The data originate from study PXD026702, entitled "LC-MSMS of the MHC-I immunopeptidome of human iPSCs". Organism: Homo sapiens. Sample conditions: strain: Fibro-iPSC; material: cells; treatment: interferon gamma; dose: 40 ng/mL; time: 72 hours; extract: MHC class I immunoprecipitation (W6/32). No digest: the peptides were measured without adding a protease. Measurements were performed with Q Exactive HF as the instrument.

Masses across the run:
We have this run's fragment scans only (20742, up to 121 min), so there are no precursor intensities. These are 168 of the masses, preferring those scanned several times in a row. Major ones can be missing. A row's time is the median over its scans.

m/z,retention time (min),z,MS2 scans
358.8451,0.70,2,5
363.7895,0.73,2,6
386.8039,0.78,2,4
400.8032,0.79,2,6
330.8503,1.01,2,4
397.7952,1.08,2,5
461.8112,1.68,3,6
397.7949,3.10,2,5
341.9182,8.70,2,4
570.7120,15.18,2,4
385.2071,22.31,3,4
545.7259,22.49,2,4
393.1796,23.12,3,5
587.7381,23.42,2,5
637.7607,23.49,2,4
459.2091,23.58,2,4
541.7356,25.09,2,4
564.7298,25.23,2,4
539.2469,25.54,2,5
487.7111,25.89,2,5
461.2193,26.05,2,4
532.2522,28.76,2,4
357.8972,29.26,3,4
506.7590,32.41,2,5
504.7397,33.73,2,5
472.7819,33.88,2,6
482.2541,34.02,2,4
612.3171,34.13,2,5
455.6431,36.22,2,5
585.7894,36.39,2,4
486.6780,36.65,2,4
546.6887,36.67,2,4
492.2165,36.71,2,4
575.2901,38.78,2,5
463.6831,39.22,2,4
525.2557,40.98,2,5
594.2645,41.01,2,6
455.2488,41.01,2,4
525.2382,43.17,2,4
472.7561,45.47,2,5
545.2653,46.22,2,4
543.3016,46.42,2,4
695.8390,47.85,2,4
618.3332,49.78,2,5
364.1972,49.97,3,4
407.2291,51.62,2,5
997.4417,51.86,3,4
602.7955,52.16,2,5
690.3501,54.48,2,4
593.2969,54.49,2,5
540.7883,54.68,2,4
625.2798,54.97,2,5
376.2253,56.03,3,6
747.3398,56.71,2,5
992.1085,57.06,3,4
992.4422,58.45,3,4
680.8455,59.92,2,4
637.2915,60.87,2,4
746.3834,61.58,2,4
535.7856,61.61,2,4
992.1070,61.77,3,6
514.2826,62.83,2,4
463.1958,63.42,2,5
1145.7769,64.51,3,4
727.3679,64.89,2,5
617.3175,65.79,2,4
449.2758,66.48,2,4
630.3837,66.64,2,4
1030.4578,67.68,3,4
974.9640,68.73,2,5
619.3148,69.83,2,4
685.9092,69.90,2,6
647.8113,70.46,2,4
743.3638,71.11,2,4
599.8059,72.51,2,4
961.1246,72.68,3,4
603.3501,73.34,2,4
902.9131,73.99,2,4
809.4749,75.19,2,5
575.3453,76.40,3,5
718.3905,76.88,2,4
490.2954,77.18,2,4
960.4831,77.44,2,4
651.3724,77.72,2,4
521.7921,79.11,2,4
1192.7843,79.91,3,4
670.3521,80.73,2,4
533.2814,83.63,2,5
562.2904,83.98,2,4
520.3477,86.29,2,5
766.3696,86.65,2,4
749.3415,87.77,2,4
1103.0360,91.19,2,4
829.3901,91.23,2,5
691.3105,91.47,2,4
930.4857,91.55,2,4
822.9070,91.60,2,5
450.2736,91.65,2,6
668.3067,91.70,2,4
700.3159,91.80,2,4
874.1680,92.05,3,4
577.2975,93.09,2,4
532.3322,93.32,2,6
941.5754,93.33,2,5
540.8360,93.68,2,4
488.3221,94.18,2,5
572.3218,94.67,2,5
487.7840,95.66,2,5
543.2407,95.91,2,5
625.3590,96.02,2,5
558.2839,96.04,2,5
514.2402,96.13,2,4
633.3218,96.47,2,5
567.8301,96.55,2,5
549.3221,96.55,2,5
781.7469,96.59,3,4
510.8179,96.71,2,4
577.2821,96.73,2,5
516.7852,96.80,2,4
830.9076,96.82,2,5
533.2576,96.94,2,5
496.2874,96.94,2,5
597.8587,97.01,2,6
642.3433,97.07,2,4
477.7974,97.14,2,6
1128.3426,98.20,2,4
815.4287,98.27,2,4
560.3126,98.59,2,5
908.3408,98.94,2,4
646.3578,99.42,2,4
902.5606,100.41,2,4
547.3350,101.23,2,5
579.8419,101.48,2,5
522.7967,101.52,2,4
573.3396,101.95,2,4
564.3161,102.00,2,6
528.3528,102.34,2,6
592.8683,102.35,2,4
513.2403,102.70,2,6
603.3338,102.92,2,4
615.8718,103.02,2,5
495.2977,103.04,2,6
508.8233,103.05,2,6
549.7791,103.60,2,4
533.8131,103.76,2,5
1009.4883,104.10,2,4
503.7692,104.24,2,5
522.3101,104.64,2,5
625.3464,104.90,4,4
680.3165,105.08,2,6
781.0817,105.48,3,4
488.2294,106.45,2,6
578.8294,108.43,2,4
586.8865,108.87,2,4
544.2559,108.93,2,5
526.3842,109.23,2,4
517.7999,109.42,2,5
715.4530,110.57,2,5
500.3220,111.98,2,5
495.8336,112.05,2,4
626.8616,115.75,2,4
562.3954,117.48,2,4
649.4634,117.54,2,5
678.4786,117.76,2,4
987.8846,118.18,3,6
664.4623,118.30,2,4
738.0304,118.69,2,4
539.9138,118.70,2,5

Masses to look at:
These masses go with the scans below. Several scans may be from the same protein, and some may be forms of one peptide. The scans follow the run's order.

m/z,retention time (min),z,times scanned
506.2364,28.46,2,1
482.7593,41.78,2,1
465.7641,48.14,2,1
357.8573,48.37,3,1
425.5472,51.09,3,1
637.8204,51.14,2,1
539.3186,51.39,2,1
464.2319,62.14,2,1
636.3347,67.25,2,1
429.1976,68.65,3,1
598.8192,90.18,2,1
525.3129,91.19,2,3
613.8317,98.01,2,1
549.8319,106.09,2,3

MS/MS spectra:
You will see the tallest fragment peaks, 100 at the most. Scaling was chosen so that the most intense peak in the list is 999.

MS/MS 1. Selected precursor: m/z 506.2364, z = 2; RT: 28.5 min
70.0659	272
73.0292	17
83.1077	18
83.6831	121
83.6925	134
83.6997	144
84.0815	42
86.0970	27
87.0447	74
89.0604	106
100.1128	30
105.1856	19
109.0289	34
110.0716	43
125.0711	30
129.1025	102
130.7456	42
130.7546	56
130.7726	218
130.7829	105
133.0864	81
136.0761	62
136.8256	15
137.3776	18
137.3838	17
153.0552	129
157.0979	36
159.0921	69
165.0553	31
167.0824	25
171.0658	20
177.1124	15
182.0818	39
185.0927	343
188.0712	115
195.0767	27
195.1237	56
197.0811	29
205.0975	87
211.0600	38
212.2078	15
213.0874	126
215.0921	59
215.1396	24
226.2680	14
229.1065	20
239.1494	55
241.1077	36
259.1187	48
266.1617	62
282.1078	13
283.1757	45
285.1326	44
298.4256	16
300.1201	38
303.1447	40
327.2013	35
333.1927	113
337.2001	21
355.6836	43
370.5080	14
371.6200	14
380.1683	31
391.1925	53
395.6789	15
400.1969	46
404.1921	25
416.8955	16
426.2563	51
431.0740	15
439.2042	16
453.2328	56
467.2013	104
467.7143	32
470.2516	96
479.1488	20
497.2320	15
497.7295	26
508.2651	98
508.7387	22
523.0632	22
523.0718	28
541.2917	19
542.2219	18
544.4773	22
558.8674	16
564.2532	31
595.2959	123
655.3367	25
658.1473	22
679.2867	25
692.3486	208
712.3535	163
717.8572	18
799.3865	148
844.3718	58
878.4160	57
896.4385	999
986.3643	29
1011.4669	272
Rank 1: DPSGNAHKW
Match confidence: 0.99
From: 3-phosphoinositide-dependent protein kinase 1 (PDPK1, O15530)
Peak labels:
205.10  y1
333.19  y2
470.25  y3
541.29  y4
655.34  y5
712.35  y6
799.39  y7
400.20  y7++
896.44  y8
213.09  b2
300.12  b3
542.22  b6
679.29  b7
404.19  b8++
391.19  y7-H2O++
195.08  b2-H2O
282.11  b3-H2O
395.68  b8-NH3++
185.09  a2
497.23  precursor-H2O++
1011.47  precursor
266.16  int. HK
337.20  int. AHK
380.17  int. GNAH
564.25  int. PSGNAH
70.07  imm P
84.08  imm K-NH3
110.07  imm H
159.09  imm W

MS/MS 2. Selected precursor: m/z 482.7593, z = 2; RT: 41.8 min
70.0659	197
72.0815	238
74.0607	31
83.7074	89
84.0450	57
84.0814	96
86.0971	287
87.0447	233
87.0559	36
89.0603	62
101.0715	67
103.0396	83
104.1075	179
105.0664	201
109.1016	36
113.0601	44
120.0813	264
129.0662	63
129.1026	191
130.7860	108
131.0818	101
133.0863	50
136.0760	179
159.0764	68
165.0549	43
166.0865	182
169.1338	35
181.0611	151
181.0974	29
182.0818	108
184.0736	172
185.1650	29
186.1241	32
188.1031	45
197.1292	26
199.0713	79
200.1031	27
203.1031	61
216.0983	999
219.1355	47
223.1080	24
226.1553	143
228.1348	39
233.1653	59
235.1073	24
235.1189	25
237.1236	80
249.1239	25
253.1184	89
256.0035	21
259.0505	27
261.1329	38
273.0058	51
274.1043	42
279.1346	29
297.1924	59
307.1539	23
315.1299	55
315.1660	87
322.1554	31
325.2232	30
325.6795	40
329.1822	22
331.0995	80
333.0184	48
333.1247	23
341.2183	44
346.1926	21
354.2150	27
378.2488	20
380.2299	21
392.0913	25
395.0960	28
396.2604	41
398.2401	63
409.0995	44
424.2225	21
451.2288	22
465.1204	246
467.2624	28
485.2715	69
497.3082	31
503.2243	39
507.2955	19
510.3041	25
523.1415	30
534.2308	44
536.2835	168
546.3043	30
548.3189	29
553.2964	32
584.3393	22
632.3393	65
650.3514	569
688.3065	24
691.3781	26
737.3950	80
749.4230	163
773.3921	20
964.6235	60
Rank 1: SQVPKATSF
Match confidence: 0.90
From: Adhesion G-protein coupled receptor G2 (ADGRG2, Q8IZP9)
Peak labels:
166.09  y1
253.12  y2
553.30  y5
650.35  y6
325.68  y6++
749.42  y7
216.10  b2
315.17  b3
235.11  y2-H2O
632.34  y6-H2O
199.07  b2-NH3
188.10  a2
297.19  int. PKA
325.22  int. VPK
396.26  int. VPKA
398.24  int. PKAT
485.27  int. PKATS
70.07  imm P
72.08  imm V
74.06  imm T
84.05  imm Q-NH3
84.08  imm K-NH3
101.07  imm Q
120.08  imm F

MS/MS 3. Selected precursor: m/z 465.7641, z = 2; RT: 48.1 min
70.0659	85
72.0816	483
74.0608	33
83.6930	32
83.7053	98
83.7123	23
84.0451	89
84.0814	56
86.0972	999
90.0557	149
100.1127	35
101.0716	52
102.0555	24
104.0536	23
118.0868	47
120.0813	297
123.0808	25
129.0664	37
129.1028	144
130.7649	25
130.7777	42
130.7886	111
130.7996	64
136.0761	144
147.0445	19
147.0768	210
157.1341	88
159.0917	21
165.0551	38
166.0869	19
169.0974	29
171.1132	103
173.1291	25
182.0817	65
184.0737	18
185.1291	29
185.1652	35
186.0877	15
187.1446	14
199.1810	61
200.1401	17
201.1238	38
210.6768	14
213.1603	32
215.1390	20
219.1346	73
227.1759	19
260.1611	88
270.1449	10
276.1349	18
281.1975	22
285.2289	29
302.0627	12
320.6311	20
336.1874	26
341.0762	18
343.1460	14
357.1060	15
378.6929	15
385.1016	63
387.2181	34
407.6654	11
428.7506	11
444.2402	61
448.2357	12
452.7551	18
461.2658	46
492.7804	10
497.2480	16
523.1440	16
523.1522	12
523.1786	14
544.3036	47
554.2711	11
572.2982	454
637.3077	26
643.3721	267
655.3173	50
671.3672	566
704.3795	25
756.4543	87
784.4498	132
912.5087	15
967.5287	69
Rank 1: RMVGQVLGA
Match confidence: 0.99
From: Eukaryotic translation initiation factor 2 subunit 3 (EIF2S3, P41091)
Peak labels:
90.06  y1
147.08  y2
260.16  y3
387.22  b3
444.24  b4
572.30  b5
671.37  b6
336.19  b6++
784.45  b7
129.07  y2-H2O
544.30  a5
643.37  a6
756.45  a7
171.11  int. LG
185.17  int. VL-CO
186.09  int. GQ
213.16  int. VL
72.08  imm V
84.05  imm Q-NH3
86.10  imm L/I
101.07  imm Q
104.05  imm M

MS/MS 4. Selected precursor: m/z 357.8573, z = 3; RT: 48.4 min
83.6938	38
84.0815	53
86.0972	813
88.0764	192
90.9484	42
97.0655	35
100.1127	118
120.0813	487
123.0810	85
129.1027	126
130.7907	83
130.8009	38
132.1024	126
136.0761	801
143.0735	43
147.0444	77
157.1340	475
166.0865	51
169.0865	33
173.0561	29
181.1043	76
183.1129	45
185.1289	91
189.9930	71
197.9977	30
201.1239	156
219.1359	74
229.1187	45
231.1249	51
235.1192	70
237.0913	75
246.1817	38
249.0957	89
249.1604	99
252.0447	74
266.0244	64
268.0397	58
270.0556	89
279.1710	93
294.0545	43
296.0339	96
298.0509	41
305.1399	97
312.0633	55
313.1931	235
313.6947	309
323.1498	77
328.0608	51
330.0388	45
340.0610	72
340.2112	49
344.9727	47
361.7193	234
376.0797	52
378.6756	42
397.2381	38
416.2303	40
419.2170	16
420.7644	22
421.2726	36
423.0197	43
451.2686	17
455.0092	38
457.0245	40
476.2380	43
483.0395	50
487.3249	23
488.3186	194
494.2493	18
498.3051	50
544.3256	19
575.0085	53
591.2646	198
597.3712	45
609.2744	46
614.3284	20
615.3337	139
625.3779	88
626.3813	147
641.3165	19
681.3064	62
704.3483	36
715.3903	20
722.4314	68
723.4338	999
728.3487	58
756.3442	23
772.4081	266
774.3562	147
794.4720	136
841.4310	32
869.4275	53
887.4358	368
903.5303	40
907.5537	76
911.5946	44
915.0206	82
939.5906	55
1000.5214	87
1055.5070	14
Rank 1: ALDGGNKHFL
Match confidence: 0.99
From: Melanocyte protein PMEL (PMEL, P40967)
Peak labels:
132.10  y1
279.17  y2
416.23  y3
544.33  y4
715.39  y6
772.41  y7
887.44  y8
1000.52  y9
185.13  b2
869.43  y8-H2O
157.13  a2
84.08  imm K-NH3
86.10  imm L/I
120.08  imm F

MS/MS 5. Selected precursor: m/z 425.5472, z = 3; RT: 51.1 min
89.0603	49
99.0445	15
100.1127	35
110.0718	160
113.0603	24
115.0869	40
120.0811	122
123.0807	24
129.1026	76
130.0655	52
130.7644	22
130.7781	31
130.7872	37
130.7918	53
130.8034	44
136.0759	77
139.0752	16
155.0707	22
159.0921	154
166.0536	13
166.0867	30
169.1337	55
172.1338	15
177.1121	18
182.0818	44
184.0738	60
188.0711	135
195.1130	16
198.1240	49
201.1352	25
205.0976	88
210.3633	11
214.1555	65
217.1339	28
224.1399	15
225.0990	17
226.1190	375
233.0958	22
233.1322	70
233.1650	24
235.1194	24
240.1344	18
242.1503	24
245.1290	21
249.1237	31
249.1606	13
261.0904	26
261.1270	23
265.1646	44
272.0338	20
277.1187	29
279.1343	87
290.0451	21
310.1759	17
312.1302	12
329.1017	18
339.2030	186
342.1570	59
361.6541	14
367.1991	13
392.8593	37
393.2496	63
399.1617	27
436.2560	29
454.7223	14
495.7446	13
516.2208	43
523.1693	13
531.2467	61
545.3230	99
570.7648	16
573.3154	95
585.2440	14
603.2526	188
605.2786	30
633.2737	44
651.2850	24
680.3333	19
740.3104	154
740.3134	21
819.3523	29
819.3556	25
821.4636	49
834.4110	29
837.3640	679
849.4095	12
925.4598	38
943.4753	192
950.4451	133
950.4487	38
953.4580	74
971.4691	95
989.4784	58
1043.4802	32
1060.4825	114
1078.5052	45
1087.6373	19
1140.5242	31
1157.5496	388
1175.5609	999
Rank 1: VPQLPHSSSHW
Match confidence: 0.99
From: Melanocyte protein PMEL (PMEL, P40967)
Peak labels:
205.10  y1
342.16  y2
516.22  y4
603.25  y5
740.31  y6
837.36  y7
950.45  y8
1078.51  y9
1175.56  y10
585.24  y5-H2O
361.65  y6-H2O++
819.35  y7-H2O
531.25  y9-NH3++
1157.55  y10-H2O
169.13  a2
198.12  int. PQ-CO
214.16  int. QL-CO
225.10  int. HS
226.12  int. PQ
235.12  int. PH
242.15  int. QL
312.13  int. HSS
339.20  int. PQL
399.16  int. HSSS
436.26  int. PQLP
573.32  int. PQLPH
633.27  int. PHSSSH
110.07  imm H
159.09  imm W

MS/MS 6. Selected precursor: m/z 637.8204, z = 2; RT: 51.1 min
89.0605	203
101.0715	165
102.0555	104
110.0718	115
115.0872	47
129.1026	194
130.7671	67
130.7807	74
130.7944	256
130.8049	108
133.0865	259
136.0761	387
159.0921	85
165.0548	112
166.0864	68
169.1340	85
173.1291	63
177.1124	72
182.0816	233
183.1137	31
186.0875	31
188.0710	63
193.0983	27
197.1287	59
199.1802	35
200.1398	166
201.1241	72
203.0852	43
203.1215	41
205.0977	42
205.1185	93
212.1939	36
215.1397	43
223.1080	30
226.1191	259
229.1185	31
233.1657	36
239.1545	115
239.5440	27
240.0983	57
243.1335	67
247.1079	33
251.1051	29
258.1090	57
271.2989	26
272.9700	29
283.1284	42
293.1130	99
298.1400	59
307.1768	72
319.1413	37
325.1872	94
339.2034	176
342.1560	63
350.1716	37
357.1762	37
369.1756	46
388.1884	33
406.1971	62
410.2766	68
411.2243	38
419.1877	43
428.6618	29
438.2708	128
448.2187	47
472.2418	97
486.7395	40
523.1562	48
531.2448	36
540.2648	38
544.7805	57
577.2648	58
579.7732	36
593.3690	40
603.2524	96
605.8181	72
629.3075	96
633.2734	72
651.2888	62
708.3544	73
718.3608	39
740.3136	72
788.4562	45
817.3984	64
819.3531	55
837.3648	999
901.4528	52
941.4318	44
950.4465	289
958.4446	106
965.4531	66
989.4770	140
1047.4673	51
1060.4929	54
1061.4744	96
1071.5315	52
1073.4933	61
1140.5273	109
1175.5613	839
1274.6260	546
Same neutral mass as scan 5, at another charge and at about the same time. Recurring here: that scan's y1, y2, y5, y6, y7, y8 and y10.
Rank 1: VPQLPHSSSHW
Match confidence: 0.99
From: Melanocyte protein PMEL (PMEL, P40967)
Peak labels:
205.10  y1
342.16  y2
603.25  y5
740.31  y6
837.36  y7
419.19  y7++
950.45  y8
1175.56  y10
197.13  b2
325.19  b3
438.27  b4
819.35  y7-H2O
1060.49  y9-H2O
1061.47  y9-NH3
531.24  y9-NH3++
579.77  y10-NH3++
307.18  b3-H2O
169.13  a2
410.28  a4
629.31  precursor-NH3++
1274.63  precursor
339.20  int. PQL
633.27  int. PHSSSH
101.07  imm Q
110.07  imm H
159.09  imm W

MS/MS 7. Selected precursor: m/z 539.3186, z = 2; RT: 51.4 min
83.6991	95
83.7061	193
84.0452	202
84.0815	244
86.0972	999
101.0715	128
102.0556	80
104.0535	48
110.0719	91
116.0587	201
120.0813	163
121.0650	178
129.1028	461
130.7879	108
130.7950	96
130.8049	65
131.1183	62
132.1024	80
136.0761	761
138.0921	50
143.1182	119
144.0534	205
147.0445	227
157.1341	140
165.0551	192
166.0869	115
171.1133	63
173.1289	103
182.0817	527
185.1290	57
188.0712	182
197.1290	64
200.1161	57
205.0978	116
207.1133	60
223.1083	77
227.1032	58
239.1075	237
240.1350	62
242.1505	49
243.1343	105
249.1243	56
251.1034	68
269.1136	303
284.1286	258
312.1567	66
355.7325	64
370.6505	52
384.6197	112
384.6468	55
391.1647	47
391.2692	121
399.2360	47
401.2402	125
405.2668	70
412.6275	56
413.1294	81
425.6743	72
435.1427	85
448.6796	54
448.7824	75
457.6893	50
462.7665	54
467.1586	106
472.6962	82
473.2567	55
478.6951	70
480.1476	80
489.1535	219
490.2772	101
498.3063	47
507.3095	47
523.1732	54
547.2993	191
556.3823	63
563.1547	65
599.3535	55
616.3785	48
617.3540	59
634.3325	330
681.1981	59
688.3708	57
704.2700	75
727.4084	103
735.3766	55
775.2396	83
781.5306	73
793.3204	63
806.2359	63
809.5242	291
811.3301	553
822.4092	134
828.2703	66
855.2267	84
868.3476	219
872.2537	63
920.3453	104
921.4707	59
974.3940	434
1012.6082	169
Rank 1: KKVSLGPVSY
Match confidence: 0.90
From: Paraneoplastic antigen-like protein 8A (PNMA8A, Q86V59)
Peak labels:
182.08  y1
269.11  y2
556.38  b5
355.73  b7++
809.52  b8
405.27  b8++
448.78  b9++
251.10  y2-H2O
781.53  a8
84.08  imm K-NH3
86.10  imm L/I
136.08  imm Y

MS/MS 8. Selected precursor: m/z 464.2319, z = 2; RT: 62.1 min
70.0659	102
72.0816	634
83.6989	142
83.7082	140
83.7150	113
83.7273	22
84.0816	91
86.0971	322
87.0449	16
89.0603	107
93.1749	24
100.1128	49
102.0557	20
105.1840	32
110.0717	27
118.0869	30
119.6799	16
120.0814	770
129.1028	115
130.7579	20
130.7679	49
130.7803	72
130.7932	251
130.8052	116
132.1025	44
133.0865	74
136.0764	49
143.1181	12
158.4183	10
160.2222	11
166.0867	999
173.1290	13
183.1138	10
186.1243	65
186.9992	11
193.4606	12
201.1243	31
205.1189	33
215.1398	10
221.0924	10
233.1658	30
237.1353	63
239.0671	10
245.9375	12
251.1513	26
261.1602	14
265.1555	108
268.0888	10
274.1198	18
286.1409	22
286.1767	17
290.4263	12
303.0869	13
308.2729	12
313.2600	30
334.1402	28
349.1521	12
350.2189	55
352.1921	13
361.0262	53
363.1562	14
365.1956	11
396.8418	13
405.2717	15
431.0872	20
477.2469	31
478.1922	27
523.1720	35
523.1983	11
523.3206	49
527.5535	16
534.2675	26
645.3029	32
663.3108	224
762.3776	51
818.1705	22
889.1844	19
Rank 1: GKGSFGEVF
Match confidence: 0.95
From: Serine/threonine-protein kinase 24 (STK24, Q9Y6E0) (or a close relative)
Peak labels:
166.09  y1
265.16  y2
186.12  b2
477.25  b5
534.27  b6
663.31  b7
762.38  b8
645.30  b7-H2O
286.14  int. GEV
334.14  int. FGE
349.15  int. GSFG
72.08  imm V
84.08  imm K-NH3
102.06  imm E
120.08  imm F

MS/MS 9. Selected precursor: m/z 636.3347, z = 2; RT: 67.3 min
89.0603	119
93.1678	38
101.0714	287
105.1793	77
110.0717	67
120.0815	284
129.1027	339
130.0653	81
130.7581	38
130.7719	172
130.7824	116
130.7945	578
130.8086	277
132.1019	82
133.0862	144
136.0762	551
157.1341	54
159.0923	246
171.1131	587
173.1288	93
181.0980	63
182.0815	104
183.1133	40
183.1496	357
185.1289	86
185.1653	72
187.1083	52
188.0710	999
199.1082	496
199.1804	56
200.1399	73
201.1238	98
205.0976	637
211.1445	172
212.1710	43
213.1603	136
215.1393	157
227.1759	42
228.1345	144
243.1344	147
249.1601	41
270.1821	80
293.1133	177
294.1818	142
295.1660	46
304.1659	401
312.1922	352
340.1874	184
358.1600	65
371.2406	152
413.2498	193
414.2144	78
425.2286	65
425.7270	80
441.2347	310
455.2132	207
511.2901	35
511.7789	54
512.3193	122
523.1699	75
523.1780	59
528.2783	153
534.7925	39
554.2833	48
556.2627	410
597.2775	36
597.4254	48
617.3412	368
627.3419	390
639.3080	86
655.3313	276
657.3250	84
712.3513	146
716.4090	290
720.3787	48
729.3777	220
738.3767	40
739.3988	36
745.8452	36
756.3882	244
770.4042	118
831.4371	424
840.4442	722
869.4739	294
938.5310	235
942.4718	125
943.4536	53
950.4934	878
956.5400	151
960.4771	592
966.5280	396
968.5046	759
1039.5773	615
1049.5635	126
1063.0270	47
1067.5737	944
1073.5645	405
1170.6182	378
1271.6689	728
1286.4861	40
Rank 1: TPLEDVGKQVW
Match confidence: 0.99
From: Methyltransferase-like protein 22 (METTL22, Q9BUU2)
Peak labels:
205.10  y1
304.17  y2
617.34  y5
716.41  y6
831.44  y7
960.48  y8
1073.56  y9
1170.62  y10
199.11  b2
312.19  b3
441.23  b4
556.26  b5
655.33  b6
712.35  b7
840.44  b8
968.50  b9
1067.57  b10
414.21  y3-H2O
942.47  y8-H2O
943.45  y8-NH3
528.28  y9-H2O++
181.10  b2-H2O
294.18  b3-H2O
950.49  b9-H2O
1049.56  b10-H2O
171.11  a2
1039.58  a10
1271.67  precursor
183.15  int. PL-CO
200.14  int. QV-CO
211.14  int. PL
215.14  int. LE-CO
228.13  int. QV
243.13  int. LE
340.19  int. PLE
358.16  int. LED
413.25  int. VGKQ
455.21  int. PLED
554.28  int. PLEDV
101.07  imm Q
159.09  imm W

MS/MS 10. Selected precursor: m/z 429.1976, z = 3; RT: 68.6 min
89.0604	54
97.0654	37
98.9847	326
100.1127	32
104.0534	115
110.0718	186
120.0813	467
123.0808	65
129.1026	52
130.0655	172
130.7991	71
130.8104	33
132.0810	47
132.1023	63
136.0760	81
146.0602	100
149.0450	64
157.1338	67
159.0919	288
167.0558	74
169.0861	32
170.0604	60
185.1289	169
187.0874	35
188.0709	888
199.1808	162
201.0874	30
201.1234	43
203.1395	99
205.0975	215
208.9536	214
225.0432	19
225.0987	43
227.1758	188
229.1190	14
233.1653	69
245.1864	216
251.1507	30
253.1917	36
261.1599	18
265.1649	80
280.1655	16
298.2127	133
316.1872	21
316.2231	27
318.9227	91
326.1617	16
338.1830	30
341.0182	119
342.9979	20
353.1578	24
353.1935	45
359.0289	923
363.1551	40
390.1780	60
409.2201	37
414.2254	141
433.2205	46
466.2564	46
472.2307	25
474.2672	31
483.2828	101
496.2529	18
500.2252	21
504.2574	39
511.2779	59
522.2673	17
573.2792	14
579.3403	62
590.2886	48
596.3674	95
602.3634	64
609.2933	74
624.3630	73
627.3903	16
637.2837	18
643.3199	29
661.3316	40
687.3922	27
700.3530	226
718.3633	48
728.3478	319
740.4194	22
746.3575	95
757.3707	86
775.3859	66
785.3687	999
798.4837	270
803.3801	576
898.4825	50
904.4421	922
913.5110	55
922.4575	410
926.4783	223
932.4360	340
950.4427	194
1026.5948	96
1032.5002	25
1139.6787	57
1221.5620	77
Rank 1: EALHASHGFMW
Match confidence: 0.99
From: NADH dehydrogenase [ubiquinone] 1 alpha subcomplex subunit 13 (NDUFA13, Q9P0J0)
Peak labels:
205.10  y1
201.09  b2
522.27  b5
609.29  b6
746.36  b7
803.38  b8
950.44  b9
187.09  y1-H2O
433.22  b4-H2O
504.26  b5-H2O
728.35  b7-H2O
785.37  b8-H2O
932.44  b9-H2O
718.36  a7
775.39  a8
922.46  a9
353.16  int. ASHG
409.22  int. LHAS
104.05  imm M
110.07  imm H
120.08  imm F
159.09  imm W

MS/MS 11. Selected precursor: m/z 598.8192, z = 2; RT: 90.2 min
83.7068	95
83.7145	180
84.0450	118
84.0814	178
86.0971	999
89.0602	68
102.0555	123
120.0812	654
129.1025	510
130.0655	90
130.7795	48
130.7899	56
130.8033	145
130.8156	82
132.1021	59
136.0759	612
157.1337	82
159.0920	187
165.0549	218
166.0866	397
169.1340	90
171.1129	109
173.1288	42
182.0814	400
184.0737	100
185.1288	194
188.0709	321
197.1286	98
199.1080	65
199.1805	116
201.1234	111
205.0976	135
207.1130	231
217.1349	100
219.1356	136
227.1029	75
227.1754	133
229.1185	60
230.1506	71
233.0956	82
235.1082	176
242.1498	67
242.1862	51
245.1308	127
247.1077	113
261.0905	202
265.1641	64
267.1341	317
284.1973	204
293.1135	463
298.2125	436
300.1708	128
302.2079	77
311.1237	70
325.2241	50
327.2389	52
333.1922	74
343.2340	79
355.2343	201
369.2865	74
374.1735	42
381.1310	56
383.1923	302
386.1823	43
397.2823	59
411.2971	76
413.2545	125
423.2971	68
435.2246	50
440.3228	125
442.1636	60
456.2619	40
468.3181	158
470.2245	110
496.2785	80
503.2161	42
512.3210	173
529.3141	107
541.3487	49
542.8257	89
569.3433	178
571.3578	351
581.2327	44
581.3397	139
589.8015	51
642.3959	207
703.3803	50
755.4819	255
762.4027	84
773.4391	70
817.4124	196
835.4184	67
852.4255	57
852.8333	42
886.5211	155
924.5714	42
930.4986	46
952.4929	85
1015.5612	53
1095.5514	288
Rank 1: TKLWIIMEY
Match confidence: 0.90
From: Serine/threonine-protein kinase 24 (STK24, Q9Y6E0) (or a close relative)
Peak labels:
182.08  y1
311.12  y2
442.16  y3
230.15  b2
343.23  b3
529.31  b4
265.16  b4++
642.40  b5
755.48  b6
886.52  b7
1015.56  b8
293.11  y2-H2O
325.22  b3-H2O
374.17  int. IME
413.25  int. LWI
541.35  int. KLWI
84.05  imm E-H2O
84.08  imm K-NH3
86.10  imm L/I
102.06  imm E
136.08  imm Y
159.09  imm W

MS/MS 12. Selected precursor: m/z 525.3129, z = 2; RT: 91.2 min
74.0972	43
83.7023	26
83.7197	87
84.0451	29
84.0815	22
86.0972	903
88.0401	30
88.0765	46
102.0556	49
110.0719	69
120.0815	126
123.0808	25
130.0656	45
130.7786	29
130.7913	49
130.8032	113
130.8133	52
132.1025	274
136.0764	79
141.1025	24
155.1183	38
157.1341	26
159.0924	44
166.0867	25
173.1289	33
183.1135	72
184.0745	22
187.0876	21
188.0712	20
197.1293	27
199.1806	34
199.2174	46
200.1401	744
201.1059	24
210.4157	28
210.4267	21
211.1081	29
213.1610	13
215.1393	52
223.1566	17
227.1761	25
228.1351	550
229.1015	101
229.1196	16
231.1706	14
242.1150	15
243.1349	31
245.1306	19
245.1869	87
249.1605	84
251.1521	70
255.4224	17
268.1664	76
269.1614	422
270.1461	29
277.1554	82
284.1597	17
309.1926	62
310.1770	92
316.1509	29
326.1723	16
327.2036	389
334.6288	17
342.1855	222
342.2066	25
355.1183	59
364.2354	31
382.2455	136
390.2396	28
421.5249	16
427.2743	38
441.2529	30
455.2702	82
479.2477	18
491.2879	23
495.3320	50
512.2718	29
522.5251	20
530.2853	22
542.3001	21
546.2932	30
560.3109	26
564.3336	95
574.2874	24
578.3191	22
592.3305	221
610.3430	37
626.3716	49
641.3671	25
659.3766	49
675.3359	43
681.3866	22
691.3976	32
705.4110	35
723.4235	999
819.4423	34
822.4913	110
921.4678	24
Rank 1: NLVPMIIHL
Match confidence: 0.99
From: Importin subunit alpha-3 (KPNA4, O00629)
Peak labels:
132.10  y1
269.16  y2
382.25  y3
495.33  y4
626.37  y5
723.42  y6
822.49  y7
228.14  b2
327.20  b3
251.15  y2-H2O
364.24  y3-H2O
211.11  b2-NH3
309.19  b3-H2O
310.18  b3-NH3
200.14  a2
197.13  int. VP
199.18  int. II-CO
201.11  int. PM-CO
213.16  int. LV
227.18  int. II
229.10  int. PM
245.13  int. MI
342.19  int. PMI
441.25  int. LVPM
455.27  int. PMII
592.33  int. PMIIH
86.10  imm L/I
110.07  imm H

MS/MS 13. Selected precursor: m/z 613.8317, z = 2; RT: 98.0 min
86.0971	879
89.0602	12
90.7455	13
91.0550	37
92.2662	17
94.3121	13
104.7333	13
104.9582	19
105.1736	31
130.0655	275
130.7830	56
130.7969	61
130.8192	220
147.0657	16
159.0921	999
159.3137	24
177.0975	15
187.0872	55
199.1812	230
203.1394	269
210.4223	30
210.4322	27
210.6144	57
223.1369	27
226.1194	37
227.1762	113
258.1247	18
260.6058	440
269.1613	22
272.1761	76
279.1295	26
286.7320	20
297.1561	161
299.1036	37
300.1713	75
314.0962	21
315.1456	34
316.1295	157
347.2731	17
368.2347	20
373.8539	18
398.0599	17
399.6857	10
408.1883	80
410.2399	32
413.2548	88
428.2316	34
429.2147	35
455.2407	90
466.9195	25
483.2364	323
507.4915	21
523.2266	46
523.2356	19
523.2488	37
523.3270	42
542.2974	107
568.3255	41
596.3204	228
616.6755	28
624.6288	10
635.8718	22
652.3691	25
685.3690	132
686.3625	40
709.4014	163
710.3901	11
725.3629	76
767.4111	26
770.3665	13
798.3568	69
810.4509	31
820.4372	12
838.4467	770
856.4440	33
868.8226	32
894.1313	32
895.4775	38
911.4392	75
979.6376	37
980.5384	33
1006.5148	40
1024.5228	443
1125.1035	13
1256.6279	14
Rank 1: LLWEPAGAWLA
Match confidence: 0.95
From: Fibulin-2 (FBLN2, P98095)
Peak labels:
203.14  y2
685.37  y7
227.18  b2
413.25  b3
542.30  b4
710.39  b6
767.41  b7
838.45  b8
1024.52  b9
820.44  b8-H2O
1006.51  b9-H2O
199.18  a2
810.45  a8
226.12  int. PAG
258.12  int. AW
272.18  int. LW-CO
297.16  int. PAGA
300.17  int. LW
315.15  int. GAW
316.13  int. WE
428.23  int. GAWL
429.21  int. LWE
483.24  int. PAGAW
596.32  int. PAGAWL
86.10  imm L/I
159.09  imm W

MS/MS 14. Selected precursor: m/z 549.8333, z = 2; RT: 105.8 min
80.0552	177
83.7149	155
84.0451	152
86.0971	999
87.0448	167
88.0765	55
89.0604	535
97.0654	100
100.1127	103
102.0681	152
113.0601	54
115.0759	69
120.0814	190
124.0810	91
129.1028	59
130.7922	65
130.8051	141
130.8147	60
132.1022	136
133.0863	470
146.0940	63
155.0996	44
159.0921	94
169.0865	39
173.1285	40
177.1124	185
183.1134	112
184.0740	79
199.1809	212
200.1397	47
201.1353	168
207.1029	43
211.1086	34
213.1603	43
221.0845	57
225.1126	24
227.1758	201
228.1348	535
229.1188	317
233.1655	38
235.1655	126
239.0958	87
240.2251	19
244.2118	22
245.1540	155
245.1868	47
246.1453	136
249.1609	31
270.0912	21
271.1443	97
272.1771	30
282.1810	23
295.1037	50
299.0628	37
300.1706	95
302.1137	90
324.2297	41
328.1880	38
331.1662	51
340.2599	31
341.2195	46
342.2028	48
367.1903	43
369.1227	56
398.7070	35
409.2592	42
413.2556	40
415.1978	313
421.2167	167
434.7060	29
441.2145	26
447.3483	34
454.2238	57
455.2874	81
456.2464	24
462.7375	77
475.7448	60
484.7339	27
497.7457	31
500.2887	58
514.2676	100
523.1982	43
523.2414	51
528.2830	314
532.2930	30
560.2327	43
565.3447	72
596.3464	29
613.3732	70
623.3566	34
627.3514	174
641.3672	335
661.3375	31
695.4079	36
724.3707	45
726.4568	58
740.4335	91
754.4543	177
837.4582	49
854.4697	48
Rank 1: no peptide assigned

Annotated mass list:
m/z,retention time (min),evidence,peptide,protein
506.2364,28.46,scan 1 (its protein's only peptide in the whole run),DPSGNAHKW,PDPK1 (rests on one peptide)
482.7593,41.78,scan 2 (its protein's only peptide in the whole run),SQVPKATSF,ADGRG2 (rests on one peptide)
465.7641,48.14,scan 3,RMVGQVLGA,EIF2S3
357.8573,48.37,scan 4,ALDGGNKHFL,PMEL
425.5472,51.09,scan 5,VPQLPHSSSHW,PMEL
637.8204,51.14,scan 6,VPQLPHSSSHW,PMEL
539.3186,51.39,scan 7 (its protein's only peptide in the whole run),KKVSLGPVSY,PNMA8A (rests on one peptide)
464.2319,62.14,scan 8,GKGSFGEVF,STK24 (or a close relative)
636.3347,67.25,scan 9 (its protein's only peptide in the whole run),TPLEDVGKQVW,METTL22 (rests on one peptide)
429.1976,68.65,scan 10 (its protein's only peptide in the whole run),EALHASHGFMW,NDUFA13 (rests on one peptide)
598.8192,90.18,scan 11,TKLWIIMEY,STK24 (or a close relative)
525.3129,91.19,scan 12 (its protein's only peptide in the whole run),NLVPMIIHL,KPNA4 (rests on one peptide)
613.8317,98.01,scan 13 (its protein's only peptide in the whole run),LLWEPAGAWLA,FBLN2 (rests on one peptide)
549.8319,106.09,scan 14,unlabelled,-

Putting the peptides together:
- Scans 4, 5 and 6: 2 peptides of Melanocyte protein PMEL (PMEL, P40967). These scans cover residues 224-233 and 627-637 of its 661 residues.
- Scans 8 and 11: 2 peptides of Serine/threonine-protein kinase 24 (STK24, Q9Y6E0). These scans cover residues 43-51 and 105-113 of its 443 residues. Each could also come from a close relative.